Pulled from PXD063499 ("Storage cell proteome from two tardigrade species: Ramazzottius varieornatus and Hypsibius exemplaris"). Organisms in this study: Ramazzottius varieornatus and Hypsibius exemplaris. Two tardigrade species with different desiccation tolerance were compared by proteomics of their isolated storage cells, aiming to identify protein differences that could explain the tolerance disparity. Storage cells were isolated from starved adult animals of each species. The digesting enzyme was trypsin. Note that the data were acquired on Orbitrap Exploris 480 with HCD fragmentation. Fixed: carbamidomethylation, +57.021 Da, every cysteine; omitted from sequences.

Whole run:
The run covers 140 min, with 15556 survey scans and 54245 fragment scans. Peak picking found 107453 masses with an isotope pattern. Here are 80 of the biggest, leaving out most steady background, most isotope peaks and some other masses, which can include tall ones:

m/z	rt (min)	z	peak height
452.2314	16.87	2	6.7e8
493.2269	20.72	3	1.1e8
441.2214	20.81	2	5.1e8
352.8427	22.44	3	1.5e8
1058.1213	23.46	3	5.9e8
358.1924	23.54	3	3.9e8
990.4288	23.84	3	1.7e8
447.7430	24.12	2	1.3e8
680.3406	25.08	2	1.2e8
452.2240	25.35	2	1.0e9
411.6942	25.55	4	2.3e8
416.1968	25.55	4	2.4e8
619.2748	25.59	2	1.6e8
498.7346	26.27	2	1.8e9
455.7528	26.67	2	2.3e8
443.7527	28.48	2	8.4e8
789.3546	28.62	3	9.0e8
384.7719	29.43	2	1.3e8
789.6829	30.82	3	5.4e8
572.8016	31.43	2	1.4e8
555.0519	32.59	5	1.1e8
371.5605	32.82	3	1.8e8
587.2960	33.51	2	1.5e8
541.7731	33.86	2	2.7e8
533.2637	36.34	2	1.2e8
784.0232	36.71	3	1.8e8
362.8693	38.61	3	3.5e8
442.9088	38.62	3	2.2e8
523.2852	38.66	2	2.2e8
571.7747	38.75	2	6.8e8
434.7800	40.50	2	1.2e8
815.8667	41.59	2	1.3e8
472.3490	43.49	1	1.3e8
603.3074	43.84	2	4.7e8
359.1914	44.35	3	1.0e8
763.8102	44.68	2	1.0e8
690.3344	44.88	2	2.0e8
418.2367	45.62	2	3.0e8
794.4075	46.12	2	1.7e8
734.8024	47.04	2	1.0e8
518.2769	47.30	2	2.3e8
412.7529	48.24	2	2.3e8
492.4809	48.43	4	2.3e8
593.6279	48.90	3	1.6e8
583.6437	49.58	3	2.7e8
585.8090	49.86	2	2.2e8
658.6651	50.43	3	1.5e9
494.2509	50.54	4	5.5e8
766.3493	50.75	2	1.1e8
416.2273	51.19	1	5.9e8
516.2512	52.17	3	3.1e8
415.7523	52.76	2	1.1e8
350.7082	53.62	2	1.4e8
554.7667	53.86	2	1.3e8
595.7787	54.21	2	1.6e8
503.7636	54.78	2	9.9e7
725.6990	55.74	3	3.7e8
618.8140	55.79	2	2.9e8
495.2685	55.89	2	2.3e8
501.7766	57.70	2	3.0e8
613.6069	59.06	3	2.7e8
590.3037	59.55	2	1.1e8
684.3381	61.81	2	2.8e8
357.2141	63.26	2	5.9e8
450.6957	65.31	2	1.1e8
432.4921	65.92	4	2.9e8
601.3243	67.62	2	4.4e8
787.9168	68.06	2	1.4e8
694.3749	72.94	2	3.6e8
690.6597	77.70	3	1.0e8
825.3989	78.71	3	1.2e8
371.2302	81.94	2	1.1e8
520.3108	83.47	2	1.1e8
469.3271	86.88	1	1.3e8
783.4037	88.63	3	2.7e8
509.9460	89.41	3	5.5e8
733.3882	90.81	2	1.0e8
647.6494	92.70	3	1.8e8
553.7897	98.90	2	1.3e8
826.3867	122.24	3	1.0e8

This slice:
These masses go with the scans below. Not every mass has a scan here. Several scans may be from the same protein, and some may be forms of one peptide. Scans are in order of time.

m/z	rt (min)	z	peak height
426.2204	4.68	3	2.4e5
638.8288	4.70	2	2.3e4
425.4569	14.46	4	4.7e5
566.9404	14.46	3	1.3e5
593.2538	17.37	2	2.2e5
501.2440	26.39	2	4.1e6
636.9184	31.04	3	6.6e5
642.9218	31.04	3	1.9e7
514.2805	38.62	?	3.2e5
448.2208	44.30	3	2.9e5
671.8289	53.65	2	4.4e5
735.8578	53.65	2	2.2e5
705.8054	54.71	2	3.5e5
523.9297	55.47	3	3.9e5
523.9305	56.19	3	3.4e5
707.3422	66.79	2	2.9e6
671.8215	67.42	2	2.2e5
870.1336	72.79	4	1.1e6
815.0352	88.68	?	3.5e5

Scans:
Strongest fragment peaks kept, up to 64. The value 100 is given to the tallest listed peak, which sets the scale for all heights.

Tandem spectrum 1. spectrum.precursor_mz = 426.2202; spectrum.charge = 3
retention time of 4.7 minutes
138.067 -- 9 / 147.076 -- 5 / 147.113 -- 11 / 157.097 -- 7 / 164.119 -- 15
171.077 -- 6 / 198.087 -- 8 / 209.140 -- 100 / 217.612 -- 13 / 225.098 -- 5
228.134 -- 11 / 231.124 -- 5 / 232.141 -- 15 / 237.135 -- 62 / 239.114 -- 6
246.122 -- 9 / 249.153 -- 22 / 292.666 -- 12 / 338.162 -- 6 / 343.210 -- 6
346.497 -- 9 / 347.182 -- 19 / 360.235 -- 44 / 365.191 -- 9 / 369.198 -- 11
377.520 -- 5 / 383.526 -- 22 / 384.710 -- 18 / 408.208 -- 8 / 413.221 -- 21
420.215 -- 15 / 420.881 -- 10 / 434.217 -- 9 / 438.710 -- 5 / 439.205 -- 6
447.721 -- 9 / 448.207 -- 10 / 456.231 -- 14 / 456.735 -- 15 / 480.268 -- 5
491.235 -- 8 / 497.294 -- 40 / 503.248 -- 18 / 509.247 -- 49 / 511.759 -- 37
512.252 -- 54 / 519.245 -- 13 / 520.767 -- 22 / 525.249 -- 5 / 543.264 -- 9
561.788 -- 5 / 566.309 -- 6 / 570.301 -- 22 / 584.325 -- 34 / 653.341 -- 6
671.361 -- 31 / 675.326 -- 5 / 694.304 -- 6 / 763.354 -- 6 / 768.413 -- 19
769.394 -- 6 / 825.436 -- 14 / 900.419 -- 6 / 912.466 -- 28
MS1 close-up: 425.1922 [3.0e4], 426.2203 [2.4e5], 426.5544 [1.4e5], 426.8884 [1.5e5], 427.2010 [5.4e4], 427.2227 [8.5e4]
Peptide matches:
1. HVQSGPSSHGRK: confident
Source protein: Vitellogenin domain-containing protein (RvY_01091-1, A0A1D1UL60)
Peak labels:
y1+: 147.113
a2+: 209.140
b4-H2O++: 217.612
int. SH: 225.098
int. VQ: 228.134
b2+: 237.135
b5-H2O++: 246.122
y4++: 249.153
y5++: 292.666
b7-H2O++: 338.162
y3-NH3+: 343.210
b3-H2O+: 347.182
y3+: 360.235
b3+: 365.191
y7++: 384.710
y8++: 413.221
precursor-H2O+++: 420.215
b4-H2O+: 434.217
y9++: 456.735
y4-NH3+: 480.268
b5-H2O+: 491.235
y4+: 497.294
b5+: 509.247
y10-H2O++: 511.759
y10-NH3++: 512.252
y10++: 520.767
y11-NH3++: 561.788
y5-H2O+: 566.309
y11++: 570.301
y5+: 584.325
y6-H2O+: 653.341
y6+: 671.361
b7-H2O+: 675.326
y7+: 768.413
y8+: 825.436
y9+: 912.466

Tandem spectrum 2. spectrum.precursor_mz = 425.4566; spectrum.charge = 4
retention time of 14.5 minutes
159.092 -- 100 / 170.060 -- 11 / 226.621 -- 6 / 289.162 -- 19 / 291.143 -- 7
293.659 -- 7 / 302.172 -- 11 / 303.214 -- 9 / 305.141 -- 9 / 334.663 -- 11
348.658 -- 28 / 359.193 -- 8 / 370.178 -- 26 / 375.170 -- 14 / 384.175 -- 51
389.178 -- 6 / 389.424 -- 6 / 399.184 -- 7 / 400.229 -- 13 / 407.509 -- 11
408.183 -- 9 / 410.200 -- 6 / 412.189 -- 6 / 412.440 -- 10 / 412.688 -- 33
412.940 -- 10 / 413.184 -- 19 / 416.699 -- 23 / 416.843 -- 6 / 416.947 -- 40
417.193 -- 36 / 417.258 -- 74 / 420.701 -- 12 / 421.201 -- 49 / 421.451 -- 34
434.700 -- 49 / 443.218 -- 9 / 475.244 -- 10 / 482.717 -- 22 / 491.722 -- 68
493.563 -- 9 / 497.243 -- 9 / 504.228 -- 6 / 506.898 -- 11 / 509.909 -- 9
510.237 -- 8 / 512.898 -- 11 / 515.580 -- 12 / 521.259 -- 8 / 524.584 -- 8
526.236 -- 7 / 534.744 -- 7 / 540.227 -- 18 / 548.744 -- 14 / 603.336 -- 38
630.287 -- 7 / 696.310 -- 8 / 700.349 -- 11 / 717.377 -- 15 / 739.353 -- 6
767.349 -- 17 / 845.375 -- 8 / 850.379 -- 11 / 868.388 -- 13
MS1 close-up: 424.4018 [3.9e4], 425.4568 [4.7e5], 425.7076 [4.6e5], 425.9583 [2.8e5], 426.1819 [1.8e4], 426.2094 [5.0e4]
Peptide matches:
1. HGREESATNNWNRK: confident
Source protein: Vitellogenin domain-containing protein (RvY_01091-1, A0A1D1UL60)
Peak labels:
W immonium: 159.092
y4-NH3++: 293.659
y4++: 302.172
y2+: 303.214
b5++: 305.141
b6++: 348.658
y5++: 359.193
b7-H2O++: 375.170
b7++: 384.175
y3-NH3+: 400.229
y3+: 417.258
precursor-NH3++++: 421.201
precursor-NH3++++ iso1: 421.451
b8++: 434.700
b9-H2O++: 482.717
b9++: 491.722
y13+++: 521.259
b10-NH3++: 540.227
b10++: 548.744
y4+: 603.336
b6+: 696.310
y5-NH3+: 700.349
y5+: 717.377
a7+: 739.353
b7+: 767.349
b8-H2O+: 850.379
b8+: 868.388

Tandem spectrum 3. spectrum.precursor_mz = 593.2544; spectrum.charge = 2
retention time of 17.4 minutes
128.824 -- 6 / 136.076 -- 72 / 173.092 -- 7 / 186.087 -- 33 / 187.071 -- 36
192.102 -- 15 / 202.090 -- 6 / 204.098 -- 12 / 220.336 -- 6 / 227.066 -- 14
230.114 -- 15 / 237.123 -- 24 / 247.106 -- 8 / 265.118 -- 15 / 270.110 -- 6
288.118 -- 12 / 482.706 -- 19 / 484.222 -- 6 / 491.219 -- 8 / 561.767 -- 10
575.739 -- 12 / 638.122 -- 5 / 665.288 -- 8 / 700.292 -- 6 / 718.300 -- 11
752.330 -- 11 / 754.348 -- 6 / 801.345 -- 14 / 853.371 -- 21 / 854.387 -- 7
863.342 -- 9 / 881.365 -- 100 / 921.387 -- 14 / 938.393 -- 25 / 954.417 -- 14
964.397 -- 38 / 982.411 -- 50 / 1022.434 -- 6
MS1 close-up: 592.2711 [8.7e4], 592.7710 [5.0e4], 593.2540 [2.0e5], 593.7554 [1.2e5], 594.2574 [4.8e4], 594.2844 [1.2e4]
Peptide matches:
1. YTERDSETQG: confident
Source protein: Vitellogenin domain-containing protein (RvY_01091-1, A0A1D1UL60)
Peak labels:
Y immonium: 136.076
y2-H2O+: 186.087
y2-NH3+: 187.071
y2+: 204.098
int. TQ: 230.114
a2+: 237.123
b2-H2O+: 247.106
b2+: 265.118
y3-NH3+: 288.118
b8-H2O++: 482.706
b5+: 665.288
a7+: 853.371
b7+: 881.365
y8+: 921.387
a8+: 954.417
b8-H2O+: 964.397
b8+: 982.411
y9+: 1022.434

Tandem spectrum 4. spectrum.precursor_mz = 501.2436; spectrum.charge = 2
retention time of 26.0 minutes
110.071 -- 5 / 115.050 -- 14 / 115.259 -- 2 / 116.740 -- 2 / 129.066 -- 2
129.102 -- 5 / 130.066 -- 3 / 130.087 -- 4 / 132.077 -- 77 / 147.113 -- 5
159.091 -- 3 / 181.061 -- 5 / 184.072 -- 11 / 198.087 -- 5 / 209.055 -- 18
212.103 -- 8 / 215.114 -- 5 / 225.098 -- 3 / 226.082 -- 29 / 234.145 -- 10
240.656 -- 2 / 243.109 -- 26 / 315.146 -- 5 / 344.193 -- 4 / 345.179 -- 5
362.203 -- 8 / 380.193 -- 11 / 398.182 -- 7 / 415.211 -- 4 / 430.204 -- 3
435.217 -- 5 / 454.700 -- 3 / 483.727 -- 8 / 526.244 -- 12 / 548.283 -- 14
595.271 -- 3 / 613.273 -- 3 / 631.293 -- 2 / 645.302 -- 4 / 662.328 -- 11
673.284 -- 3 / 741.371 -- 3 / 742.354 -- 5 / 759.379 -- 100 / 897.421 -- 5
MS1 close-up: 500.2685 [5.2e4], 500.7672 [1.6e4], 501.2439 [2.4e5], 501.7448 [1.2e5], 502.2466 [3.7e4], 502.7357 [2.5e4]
Peptide matches:
1. NQPNWQSK: confident
Source protein: Vitellogenin domain-containing protein (RvY_01091-1, A0A1D1UL60)
Peak labels:
y1-H2O+: 129.102
y1-NH3+: 130.087
y1+: 147.113
W immonium: 159.091
int. PN: 212.103
a2+: 215.114
b2-H2O+: 225.098
b2-NH3+: 226.082
y2+: 234.145
b2+: 243.109
int. WQ: 315.146
y3-H2O+: 344.193
y3-NH3+: 345.179
y3+: 362.203
y6++: 380.193
int. PNW: 398.182
y7-H2O++: 435.217
int. QPNW: 526.244
y4+: 548.283
int. PNWQS: 613.273
y5-NH3+: 645.302
y5+: 662.328
y6-H2O+: 741.371
y6-NH3+: 742.354
y6+: 759.379

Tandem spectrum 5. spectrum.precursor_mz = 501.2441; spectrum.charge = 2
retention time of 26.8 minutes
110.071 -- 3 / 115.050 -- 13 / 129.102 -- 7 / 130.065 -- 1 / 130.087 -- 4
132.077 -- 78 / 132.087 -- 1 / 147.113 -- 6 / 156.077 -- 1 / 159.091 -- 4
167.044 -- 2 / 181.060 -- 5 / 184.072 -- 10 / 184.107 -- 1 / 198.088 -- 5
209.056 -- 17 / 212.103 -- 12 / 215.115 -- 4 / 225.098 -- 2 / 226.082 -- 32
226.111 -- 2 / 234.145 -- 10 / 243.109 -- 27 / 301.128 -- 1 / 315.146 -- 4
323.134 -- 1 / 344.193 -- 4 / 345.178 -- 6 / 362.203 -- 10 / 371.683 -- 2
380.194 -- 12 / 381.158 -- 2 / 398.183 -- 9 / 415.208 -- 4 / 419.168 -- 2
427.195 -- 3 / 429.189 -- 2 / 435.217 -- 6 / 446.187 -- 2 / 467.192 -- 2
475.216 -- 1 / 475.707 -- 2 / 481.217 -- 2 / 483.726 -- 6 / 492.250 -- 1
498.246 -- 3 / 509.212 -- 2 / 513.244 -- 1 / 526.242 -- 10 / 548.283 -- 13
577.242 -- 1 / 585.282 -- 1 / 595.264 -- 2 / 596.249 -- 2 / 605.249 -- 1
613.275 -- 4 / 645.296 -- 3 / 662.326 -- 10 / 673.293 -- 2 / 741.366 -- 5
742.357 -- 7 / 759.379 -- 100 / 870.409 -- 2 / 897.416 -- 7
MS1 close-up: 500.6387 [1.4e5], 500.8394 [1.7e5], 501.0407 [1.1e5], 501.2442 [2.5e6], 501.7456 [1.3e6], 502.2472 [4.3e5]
The same precursor as scan 4. Shared peaks include scan 4's b2+, y1+, y2+, y3+, y4+, y5+, y6+ and y6++.
Peptide matches:
1. NQPNWQSK: confident
Source protein: Vitellogenin domain-containing protein (RvY_01091-1, A0A1D1UL60)
Peak labels:
y1-H2O+: 129.102
y1-NH3+: 130.087
y1+: 147.113
W immonium: 159.091
int. PN-CO: 184.107
int. PN: 212.103
a2+: 215.115
b2-H2O+: 225.098
b2-NH3+: 226.082
y2+: 234.145
b2+: 243.109
int. NW: 301.128
int. WQ: 315.146
b3-NH3+: 323.134
y3-H2O+: 344.193
y3-NH3+: 345.178
y3+: 362.203
y6-NH3++: 371.683
y6++: 380.194
int. PNW: 398.183
int. NWQ: 429.189
y7-H2O++: 435.217
int. QPNW: 526.242
y4+: 548.283
int. PNWQS: 613.275
y5-NH3+: 645.296
y5+: 662.326
y6-H2O+: 741.366
y6-NH3+: 742.357
y6+: 759.379
y7-NH3+: 870.409

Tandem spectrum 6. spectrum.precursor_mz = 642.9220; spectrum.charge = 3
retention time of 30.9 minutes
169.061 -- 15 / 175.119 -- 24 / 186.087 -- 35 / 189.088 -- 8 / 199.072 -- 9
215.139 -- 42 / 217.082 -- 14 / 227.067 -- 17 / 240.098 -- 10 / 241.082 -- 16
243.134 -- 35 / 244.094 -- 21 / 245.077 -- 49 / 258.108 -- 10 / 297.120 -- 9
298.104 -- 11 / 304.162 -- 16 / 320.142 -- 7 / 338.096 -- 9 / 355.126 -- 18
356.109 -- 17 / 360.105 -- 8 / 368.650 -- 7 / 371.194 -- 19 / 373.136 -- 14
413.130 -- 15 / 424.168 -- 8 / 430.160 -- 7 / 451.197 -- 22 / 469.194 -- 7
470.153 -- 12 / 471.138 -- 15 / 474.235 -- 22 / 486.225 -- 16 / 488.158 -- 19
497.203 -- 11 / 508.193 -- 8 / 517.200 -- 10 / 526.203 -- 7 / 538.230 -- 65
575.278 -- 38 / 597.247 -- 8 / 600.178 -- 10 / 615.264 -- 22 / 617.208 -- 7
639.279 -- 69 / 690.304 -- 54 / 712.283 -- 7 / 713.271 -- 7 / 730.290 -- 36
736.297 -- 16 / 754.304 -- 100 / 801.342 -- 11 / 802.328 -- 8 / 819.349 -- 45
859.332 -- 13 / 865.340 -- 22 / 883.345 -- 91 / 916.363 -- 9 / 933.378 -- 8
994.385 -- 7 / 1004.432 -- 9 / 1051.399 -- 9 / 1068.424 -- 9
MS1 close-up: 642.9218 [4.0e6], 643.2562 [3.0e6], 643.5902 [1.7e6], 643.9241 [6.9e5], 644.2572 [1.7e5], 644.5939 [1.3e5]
Peptide matches:
1. LEQDEDEGQEDTSM(ox)ER: confident
Source protein: Vitellogenin domain-containing protein (RvY_01091-1, A0A1D1UL60)
Peak labels:
y1+: 175.119
int. GQ: 186.087
int. TS: 189.088
int. DT-H2O: 199.072
a2+: 215.139
int. DT: 217.082
int. DE-H2O: 227.067
int. EQ-H2O: 240.098
b2+: 243.134
int. QD: 244.094
int. DE: 245.077
int. EQ: 258.108
y2+: 304.162
y5++: 320.142
int. EQD-H2O: 355.126
int. DED: 360.105
y6-H2O++: 368.650
b3+: 371.194
int. EQD: 373.136
int. DEGQ: 430.160
y3+: 451.197
b4-NH3+: 469.194
y4-CH4SO+: 474.235
b4+: 486.225
y8-H2O++: 497.203
y9-NH3++: 526.203
y4+: 538.230
y5-CH4SO+: 575.278
b5-H2O+: 597.247
b5+: 615.264
y5+: 639.279
y6-CH4SO+: 690.304
b6-H2O+: 712.283
b6-NH3+: 713.271
b6+: 730.290
y6-H2O+: 736.297
y6+: 754.304
y7-CH4SO+: 819.349
b7+: 859.332
y7-H2O+: 865.340
y7+: 883.345
b8+: 916.363
y8-NH3+: 994.385
y9-CH4SO+: 1004.432
y9-NH3+: 1051.399
y9+: 1068.424

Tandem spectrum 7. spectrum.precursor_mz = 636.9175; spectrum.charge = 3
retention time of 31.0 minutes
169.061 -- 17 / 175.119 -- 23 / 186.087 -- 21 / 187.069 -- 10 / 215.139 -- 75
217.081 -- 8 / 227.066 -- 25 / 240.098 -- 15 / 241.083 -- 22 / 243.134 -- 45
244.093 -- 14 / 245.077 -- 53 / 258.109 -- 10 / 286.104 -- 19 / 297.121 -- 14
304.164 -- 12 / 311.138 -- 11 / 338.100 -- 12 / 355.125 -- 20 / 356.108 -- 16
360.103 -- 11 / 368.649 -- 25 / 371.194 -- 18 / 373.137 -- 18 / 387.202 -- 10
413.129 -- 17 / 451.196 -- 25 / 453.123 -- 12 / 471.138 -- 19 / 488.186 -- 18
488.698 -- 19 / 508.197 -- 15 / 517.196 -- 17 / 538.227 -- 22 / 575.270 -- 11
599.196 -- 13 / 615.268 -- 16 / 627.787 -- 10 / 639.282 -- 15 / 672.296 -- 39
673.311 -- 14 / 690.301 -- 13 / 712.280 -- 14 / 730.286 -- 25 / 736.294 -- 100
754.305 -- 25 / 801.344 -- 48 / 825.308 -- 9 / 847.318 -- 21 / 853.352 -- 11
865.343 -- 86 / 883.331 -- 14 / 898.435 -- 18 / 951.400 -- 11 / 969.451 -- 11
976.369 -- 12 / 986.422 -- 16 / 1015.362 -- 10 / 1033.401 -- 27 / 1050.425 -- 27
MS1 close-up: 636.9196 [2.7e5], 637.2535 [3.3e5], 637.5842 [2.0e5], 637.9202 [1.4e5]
Peptide matches: unassigned

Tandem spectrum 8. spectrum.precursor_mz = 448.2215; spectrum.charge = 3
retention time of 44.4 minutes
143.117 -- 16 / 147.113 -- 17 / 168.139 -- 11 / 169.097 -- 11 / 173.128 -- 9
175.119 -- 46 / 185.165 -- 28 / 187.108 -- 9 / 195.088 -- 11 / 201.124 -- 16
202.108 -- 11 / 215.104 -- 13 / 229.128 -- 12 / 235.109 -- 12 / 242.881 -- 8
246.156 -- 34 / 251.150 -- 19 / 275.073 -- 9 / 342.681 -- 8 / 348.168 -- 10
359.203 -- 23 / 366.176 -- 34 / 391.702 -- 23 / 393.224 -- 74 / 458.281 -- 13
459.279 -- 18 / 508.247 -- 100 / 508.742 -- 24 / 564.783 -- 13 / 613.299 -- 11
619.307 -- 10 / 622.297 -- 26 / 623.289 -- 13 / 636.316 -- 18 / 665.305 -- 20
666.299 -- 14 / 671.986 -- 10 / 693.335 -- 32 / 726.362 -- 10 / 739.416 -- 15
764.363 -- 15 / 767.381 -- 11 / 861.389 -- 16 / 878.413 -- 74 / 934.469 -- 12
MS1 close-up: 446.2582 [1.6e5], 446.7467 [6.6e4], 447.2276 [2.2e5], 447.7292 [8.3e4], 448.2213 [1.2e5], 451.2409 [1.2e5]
Peptide matches:
1. VDLHGQGGADFAR: confident
Source protein: Vitellogenin domain-containing protein (RvY_01091-1, A0A1D1UL60)
Peak labels:
y1+: 175.119
a2+: 187.108
int. HG: 195.088
b2+: 215.104
y2-NH3+: 229.128
y2+: 246.156
int. LH: 251.150
int. DLH: 366.176
y3+: 393.224
y4+: 508.247
y11++: 564.783
y12-H2O++: 613.299
y12++: 622.297
y6+: 636.316
y7+: 693.335
b8+: 764.363
y9-NH3+: 861.389
y9+: 878.413

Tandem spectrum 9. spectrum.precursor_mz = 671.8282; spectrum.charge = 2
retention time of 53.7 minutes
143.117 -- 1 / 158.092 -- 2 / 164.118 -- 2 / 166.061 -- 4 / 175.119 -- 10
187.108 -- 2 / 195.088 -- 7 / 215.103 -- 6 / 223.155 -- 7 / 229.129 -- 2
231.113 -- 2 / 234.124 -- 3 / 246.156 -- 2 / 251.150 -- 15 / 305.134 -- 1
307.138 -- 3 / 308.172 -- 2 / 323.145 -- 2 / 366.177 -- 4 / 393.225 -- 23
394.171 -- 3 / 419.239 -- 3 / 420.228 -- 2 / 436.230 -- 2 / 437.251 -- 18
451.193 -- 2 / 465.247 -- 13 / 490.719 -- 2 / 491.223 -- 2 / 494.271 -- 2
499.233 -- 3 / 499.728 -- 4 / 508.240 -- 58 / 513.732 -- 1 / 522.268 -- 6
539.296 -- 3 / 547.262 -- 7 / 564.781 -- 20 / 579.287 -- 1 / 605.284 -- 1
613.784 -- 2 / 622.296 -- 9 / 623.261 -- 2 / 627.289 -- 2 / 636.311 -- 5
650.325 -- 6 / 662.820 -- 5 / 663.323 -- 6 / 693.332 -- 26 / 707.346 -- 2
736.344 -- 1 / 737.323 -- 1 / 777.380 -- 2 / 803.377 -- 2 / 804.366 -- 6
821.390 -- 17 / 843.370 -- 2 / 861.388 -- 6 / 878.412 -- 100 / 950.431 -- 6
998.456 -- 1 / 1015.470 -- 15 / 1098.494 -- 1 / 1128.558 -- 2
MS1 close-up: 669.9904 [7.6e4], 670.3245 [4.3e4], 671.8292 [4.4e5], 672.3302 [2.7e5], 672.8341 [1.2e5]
The same neutral mass as scan 8, in a different charge state, but 9 min later. Shared peaks include that scan's y1+, y2+, y3+, y6+, y7+, y9+, y11++ and y12++.
Peptide matches:
1. VDLHGQGGADFAR: confident
Source protein: Vitellogenin domain-containing protein (RvY_01091-1, A0A1D1UL60)
Peak labels:
y1-NH3+: 158.092
y1+: 175.119
a2+: 187.108
int. HG: 195.088
b2+: 215.103
int. LH-CO: 223.155
y2-NH3+: 229.129
y2+: 246.156
int. LH: 251.150
int. LHG: 308.172
int. HGQ: 323.145
int. DLH: 366.177
y3+: 393.225
int. LHGQ: 436.230
a4+: 437.251
b4+: 465.247
y4-NH3+: 491.223
a5+: 494.271
y10-H2O++: 499.233
y10-NH3++: 499.728
y10++: 508.240
b5+: 522.268
y11++: 564.781
y5+: 579.287
y12-NH3++: 613.784
y12++: 622.296
y6+: 636.311
b6+: 650.325
precursor-H2O++: 662.820
precursor-H2O++ iso1: 663.323
y7+: 693.332
b7+: 707.346
y8-H2O+: 803.377
y8-NH3+: 804.366
y8+: 821.390
y9-NH3+: 861.388
y9+: 878.412
b10+: 950.431
y10+: 1015.470
y11+: 1128.558

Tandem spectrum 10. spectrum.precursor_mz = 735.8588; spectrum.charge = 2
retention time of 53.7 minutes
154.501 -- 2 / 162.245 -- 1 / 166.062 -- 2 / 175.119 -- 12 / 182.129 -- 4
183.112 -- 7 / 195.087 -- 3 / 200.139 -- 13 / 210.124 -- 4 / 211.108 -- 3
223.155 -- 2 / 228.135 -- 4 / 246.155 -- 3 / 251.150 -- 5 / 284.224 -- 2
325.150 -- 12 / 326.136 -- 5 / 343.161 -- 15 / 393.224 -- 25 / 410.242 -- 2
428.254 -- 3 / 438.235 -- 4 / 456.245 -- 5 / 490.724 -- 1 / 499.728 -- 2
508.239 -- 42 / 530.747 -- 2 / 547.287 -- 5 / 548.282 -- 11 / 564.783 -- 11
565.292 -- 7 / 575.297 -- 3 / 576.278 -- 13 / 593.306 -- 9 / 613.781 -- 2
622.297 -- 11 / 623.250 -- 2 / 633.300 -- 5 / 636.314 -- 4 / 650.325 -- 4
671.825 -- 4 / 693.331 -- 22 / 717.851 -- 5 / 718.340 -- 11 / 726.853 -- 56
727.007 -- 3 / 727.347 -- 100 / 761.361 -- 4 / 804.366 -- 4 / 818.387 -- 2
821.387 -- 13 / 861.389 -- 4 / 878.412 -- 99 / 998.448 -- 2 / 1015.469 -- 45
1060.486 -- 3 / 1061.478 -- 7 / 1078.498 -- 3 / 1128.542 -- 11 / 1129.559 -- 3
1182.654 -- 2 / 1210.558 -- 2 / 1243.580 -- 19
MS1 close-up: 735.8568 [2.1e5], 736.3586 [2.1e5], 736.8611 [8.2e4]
Compared with scan 8, this peptide measures about 128.06 Da heavier. Recurring here: that scan's y1+, y2+, y3+, y6+, y7+, y9+, y11++ and y12++. Shifted by that mass: scan 8's b2+ to 343.161 (b3+ here).
Peptide matches:
1. QVDLHGQGGADFAR: confident
Source protein: Vitellogenin domain-containing protein (RvY_01091-1, A0A1D1UL60)
Peak labels:
y1+: 175.119
int. HG: 195.087
a2+: 200.139
b2-H2O+: 210.124
b2-NH3+: 211.108
int. LH-CO: 223.155
b2+: 228.135
y2+: 246.155
int. LH: 251.150
b3-H2O+: 325.150
b3-NH3+: 326.136
b3+: 343.161
y3+: 393.224
b4-H2O+: 438.235
b4+: 456.245
y10-NH3++: 499.728
y10++: 508.239
b11-H2O++: 530.747
y11++: 564.783
b5-H2O+: 575.297
b5-NH3+: 576.278
b5+: 593.306
y12-NH3++: 613.781
y12++: 622.297
b6-NH3+: 633.300
y6+: 636.314
b6+: 650.325
y13++: 671.825
y7+: 693.331
precursor-H2O++: 726.853
precursor-NH3++: 727.347
b7-NH3+: 761.361
y8-NH3+: 804.366
b8-NH3+: 818.387
y8+: 821.387
y9-NH3+: 861.389
y9+: 878.412
y10-NH3+: 998.448
y10+: 1015.469
b11-H2O+: 1060.486
b11+: 1078.498
y11+: 1128.542
y12+: 1243.580

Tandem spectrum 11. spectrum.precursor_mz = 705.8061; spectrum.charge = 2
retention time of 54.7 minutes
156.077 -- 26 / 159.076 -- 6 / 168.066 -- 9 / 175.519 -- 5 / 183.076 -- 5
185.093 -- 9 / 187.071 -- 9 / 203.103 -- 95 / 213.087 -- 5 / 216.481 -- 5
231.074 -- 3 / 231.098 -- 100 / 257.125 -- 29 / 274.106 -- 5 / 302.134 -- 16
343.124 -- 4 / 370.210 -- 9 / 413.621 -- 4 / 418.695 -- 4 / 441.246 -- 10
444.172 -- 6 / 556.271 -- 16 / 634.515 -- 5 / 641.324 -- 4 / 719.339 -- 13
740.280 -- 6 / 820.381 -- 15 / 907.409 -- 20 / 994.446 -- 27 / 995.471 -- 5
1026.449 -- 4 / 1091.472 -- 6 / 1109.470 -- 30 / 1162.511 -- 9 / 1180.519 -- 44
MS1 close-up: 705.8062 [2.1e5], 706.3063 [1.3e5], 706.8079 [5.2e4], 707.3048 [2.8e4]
Peptide matches:
1. TEADSSTYDALTH: confident
Source protein: Vitellogenin domain-containing protein (RvY_01091-1, A0A1D1UL60)
Peak labels:
y1+: 156.077
int. AD-CO: 159.076
int. AD: 187.071
a2+: 203.103
b2-H2O+: 213.087
b2+: 231.098
y2+: 257.125
int. ADS: 274.106
b3+: 302.134
y3+: 370.210
y4+: 441.246
y5+: 556.271
y6+: 719.339
y7+: 820.381
y8+: 907.409
y9+: 994.446
y10-H2O+: 1091.472
y10+: 1109.470
y11-H2O+: 1162.511
y11+: 1180.519

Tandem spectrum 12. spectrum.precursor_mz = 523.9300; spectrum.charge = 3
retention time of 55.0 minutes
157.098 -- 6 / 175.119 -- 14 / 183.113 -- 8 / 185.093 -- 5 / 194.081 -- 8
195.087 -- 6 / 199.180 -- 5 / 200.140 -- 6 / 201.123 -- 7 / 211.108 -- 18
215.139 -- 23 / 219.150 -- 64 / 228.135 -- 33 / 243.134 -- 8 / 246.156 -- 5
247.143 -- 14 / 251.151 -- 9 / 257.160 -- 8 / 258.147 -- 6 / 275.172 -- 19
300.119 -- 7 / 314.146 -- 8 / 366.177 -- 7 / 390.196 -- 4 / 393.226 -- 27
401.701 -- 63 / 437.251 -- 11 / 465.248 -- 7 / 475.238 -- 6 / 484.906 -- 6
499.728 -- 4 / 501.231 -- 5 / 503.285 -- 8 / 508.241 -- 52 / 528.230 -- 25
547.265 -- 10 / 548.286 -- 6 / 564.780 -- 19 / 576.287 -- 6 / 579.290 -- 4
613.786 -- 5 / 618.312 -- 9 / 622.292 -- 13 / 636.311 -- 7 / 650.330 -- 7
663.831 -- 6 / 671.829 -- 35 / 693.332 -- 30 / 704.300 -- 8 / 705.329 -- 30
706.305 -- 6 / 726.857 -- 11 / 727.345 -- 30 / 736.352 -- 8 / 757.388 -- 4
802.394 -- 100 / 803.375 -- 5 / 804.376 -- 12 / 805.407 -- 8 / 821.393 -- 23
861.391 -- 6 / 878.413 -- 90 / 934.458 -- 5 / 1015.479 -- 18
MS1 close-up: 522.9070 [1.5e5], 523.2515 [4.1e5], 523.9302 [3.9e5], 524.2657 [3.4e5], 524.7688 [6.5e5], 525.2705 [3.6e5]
Against scan 10, the neutral mass is about 99.07 Da heavier. The peaks in common include that scan's y7+, y8+, y9+, y10+, y10++, y11++, y12++ and y13++.
Peptide matches:
1. VQVDLHGQGGADFAR: confident
Source protein: Vitellogenin domain-containing protein (RvY_01091-1, A0A1D1UL60)
Peak labels:
y1+: 175.119
int. HG: 195.087
a2+: 200.140
b2-NH3+: 211.108
b2+: 228.135
y2+: 246.156
int. LH: 251.151
int. QGGA: 314.146
int. DLH: 366.177
y3+: 393.226
int. VDLH: 465.248
y10-NH3++: 499.728
y10++: 508.241
y11++: 564.780
y5+: 579.290
y12-NH3++: 613.786
y12++: 622.292
y6+: 636.311
y13++: 671.829
y7+: 693.332
y14-H2O++: 726.857
y14-NH3++: 727.345
y8-H2O+: 803.375
y8+: 821.393
y9-NH3+: 861.391
y9+: 878.413
y10+: 1015.479

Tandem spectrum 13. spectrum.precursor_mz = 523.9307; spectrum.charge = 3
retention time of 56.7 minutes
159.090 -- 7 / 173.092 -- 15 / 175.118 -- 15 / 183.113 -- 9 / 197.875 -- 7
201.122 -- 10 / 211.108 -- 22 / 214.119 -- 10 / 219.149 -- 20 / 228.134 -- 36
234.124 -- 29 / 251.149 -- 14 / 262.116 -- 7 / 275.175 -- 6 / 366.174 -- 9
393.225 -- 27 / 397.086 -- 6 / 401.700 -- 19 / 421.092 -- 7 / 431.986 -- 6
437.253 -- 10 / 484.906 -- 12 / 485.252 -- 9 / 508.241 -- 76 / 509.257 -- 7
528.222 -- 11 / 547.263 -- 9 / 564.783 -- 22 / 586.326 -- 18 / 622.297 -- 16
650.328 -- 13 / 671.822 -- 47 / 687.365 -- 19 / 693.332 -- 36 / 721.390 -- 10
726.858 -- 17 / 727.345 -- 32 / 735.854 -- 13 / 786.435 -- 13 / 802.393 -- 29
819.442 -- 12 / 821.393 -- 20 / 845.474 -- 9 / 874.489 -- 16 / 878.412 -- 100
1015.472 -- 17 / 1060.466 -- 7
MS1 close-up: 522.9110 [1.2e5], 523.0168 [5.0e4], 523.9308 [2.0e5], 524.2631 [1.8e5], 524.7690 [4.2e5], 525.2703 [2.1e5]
The same precursor as scan 12, but 2 min later. Recurring here: scan 12's y7+, y8+, y9+, y10+, y10++, y11++, y12++ and y13++.
Peptide matches:
1. VQVDLHGQGGADFAR: confident
Source protein: Vitellogenin domain-containing protein (RvY_01091-1, A0A1D1UL60)
Peak labels:
y1+: 175.118
b2-NH3+: 211.108
b2+: 228.134
int. LH: 251.149
y3+: 393.225
y10++: 508.241
y11++: 564.783
y12++: 622.297
y13++: 671.822
y7+: 693.332
y14-H2O++: 726.858
y14-NH3++: 727.345
y14++: 735.854
y8+: 821.393
y9+: 878.412
y10+: 1015.472

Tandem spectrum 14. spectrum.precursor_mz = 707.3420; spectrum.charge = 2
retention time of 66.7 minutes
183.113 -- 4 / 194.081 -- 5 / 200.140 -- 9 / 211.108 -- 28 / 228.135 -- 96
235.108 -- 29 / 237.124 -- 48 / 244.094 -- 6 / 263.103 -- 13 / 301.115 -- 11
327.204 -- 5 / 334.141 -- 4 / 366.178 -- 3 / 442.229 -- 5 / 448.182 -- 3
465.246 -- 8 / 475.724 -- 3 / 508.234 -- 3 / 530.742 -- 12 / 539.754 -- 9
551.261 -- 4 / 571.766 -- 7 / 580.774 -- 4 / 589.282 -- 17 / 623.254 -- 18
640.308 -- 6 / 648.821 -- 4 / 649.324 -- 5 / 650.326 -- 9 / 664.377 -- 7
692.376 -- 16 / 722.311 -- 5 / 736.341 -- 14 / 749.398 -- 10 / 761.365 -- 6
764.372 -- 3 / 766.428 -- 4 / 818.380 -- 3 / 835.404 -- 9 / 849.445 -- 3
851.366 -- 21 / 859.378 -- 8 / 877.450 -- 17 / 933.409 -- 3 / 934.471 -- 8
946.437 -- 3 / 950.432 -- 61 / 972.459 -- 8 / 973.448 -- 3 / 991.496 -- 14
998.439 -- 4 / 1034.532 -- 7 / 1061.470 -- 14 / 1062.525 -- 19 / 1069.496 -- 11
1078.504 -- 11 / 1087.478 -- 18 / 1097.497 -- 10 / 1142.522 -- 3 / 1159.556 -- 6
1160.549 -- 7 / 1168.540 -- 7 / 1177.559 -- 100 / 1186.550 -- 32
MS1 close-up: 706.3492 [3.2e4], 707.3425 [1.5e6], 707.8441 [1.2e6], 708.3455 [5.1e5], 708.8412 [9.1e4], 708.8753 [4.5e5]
Against scan 12, this peptide measures about 156.10 Da lighter. The peaks in common include scan 12's b2+. Shifted by that mass: scan 12's y3+ to 237.124 (y2+ here), y9+ to 722.311 (y8+ here), y10+ to 859.378 (y9+ here).
Peptide matches:
1. VQVDLHGQGGADFA: confident
Source protein: Vitellogenin domain-containing protein (RvY_01091-1, A0A1D1UL60)
Peak labels:
a2+: 200.140
b2-NH3+: 211.108
b2+: 228.135
int. DF-CO: 235.108
y2+: 237.124
int. GAD: 244.094
int. DF: 263.103
int. GGAD: 301.115
b3+: 327.204
y3-H2O+: 334.141
int. DLH: 366.178
b4+: 442.229
int. VDLH: 465.246
b12-NH3++: 580.774
b12++: 589.282
a6+: 664.377
b6+: 692.376
y8+: 722.311
b7+: 749.398
y9+: 859.378
b8+: 877.450
b9+: 934.471
y10+: 972.459
b10+: 991.496
a11+: 1034.532
b11+: 1062.525
y11+: 1087.478
b12-H2O+: 1159.556
b12-NH3+: 1160.549
y12-H2O+: 1168.540
b12+: 1177.559
y12+: 1186.550

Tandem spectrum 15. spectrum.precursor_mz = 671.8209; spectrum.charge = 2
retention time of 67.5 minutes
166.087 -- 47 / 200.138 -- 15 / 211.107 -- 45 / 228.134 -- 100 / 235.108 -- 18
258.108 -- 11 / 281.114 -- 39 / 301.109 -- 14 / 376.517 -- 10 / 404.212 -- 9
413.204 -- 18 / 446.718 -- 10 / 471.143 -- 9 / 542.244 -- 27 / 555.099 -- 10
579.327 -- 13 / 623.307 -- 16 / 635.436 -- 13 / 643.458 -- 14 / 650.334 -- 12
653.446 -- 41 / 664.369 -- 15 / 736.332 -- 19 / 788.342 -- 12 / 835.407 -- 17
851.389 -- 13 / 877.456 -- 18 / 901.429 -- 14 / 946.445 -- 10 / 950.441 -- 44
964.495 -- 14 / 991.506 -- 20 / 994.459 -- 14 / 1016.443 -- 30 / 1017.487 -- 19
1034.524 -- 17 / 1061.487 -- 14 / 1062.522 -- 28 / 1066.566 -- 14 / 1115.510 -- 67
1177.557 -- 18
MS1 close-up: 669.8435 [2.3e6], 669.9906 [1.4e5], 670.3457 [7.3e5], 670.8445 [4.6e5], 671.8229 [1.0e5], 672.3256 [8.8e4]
Compared with scan 14, the neutral mass is about 71.04 Da lighter. The peaks in common include scan 14's b2+, b8+, b10+, b11+ and b12+. Shifted by that mass: that scan's y2+ to 166.087 (y1+ here), y9+ to 788.342 (y8+ here), y10+ to 901.429 (y9+ here), y11+ to 1016.443 (y10+ here), y12+ to 1115.510 (y11+ here).
Peptide matches:
1. VQVDLHGQGGADF: confident
Source protein: Vitellogenin domain-containing protein (RvY_01091-1, A0A1D1UL60)
Peak labels:
y1+: 166.087
a2+: 200.138
b2-NH3+: 211.107
b2+: 228.134
y2+: 281.114
y8+: 788.342
b8+: 877.456
y9+: 901.429
b10+: 991.506
y10+: 1016.443
b11+: 1062.522
y11+: 1115.510
b12+: 1177.557

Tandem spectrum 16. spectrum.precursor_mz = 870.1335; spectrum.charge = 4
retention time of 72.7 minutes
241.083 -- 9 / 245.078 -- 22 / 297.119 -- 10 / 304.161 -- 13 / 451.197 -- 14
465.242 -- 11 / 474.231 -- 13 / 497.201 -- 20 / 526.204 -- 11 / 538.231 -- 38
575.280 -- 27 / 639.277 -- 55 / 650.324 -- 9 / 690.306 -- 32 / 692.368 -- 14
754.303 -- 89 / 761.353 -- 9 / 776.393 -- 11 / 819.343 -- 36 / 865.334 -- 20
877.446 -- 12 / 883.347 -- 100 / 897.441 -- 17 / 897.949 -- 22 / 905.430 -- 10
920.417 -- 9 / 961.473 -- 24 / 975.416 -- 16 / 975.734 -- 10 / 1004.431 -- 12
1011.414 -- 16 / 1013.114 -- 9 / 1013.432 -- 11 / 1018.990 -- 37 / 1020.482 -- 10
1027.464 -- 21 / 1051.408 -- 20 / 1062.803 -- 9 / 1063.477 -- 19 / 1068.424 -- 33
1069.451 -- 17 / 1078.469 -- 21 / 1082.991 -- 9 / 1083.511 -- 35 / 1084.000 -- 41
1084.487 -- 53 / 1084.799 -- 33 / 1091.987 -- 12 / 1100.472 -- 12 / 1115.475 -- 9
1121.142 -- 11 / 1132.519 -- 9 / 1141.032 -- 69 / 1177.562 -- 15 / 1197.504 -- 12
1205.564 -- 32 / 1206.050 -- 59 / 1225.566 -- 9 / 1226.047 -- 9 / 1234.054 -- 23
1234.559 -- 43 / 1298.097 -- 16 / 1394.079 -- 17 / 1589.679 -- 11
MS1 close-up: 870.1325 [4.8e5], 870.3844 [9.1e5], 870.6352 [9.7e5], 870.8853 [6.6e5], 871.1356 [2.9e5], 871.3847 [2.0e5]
Relative to scan 6, this peptide measures about 1550.76 Da heavier. Recurring here: scan 6's y2+, y3+, y4+, y5+, y6+, y7+ and y9+.
Peptide matches:
1. VQVDLHGQGGADFARLEQDEDEGQEDTSM(ox)ER: confident
Source protein: Vitellogenin domain-containing protein (RvY_01091-1, A0A1D1UL60)
Peak labels:
int. DE: 245.078
y2+: 304.161
y3+: 451.197
int. VDLH: 465.242
y4-CH4SO+: 474.231
y8-H2O++: 497.201
y9-NH3++: 526.204
y4+: 538.231
y5-CH4SO+: 575.280
y5+: 639.277
y6-CH4SO+: 690.306
b6+: 692.368
y6+: 754.303
b15++: 776.393
y7-CH4SO+: 819.343
y7-H2O+: 865.334
b8+: 877.446
y7+: 883.347
b17++: 897.441
b17++ iso1: 897.949
b18++: 961.473
y9-CH4SO+: 1004.431
y8+: 1011.414
b19++: 1018.990
y9-NH3+: 1051.408
y9+: 1068.424
b20++: 1083.511
b21-NH3++: 1132.519
b21++: 1141.032
b12+: 1177.562
b22++: 1205.564
b23-NH3++: 1225.566
b23++: 1234.054
b23++ iso1: 1234.559
b24++: 1298.097

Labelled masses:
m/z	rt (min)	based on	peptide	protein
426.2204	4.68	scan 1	HVQSGPSSHGRK	Vitellogenin domain-containing protein (A0A1D1UL60)
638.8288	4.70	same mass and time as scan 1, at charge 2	HVQSGPSSHGRK	Vitellogenin domain-containing protein (A0A1D1UL60)
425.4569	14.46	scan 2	HGREESATNNWNRK	Vitellogenin domain-containing protein (A0A1D1UL60)
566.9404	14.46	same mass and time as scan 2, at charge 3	HGREESATNNWNRK	Vitellogenin domain-containing protein (A0A1D1UL60)
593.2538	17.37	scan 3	YTERDSETQG	Vitellogenin domain-containing protein (A0A1D1UL60)
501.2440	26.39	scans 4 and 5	NQPNWQSK	Vitellogenin domain-containing protein (A0A1D1UL60)
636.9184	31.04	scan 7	unknown	-
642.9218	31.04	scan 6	LEQDEDEGQEDTSM(ox)ER	Vitellogenin domain-containing protein (A0A1D1UL60)
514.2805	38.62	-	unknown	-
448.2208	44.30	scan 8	VDLHGQGGADFAR	Vitellogenin domain-containing protein (A0A1D1UL60)
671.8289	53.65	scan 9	VDLHGQGGADFAR	Vitellogenin domain-containing protein (A0A1D1UL60)
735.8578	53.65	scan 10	QVDLHGQGGADFAR	Vitellogenin domain-containing protein (A0A1D1UL60)
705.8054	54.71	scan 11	TEADSSTYDALTH	Vitellogenin domain-containing protein (A0A1D1UL60)
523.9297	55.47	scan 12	VQVDLHGQGGADFAR	Vitellogenin domain-containing protein (A0A1D1UL60)
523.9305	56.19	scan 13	VQVDLHGQGGADFAR	Vitellogenin domain-containing protein (A0A1D1UL60)
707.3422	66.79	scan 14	VQVDLHGQGGADFA	Vitellogenin domain-containing protein (A0A1D1UL60)
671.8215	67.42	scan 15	VQVDLHGQGGADF	Vitellogenin domain-containing protein (A0A1D1UL60)
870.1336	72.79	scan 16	VQVDLHGQGGADFARLEQDEDEGQEDTSM(ox)ER	Vitellogenin domain-containing protein (A0A1D1UL60)
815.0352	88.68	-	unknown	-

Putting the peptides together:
- Scans 1, 2, 3, 4, 5, 6, 8, 9, 10, 11, 12, 13, 14, 15 and 16: 12 peptides of Vitellogenin domain-containing protein (RvY_01091-1, A0A1D1UL60). These scans cover residues 1945-1957, 1987-2017, 2022-2033, 2039-2048 and 2106-2127 of its 3233 residues.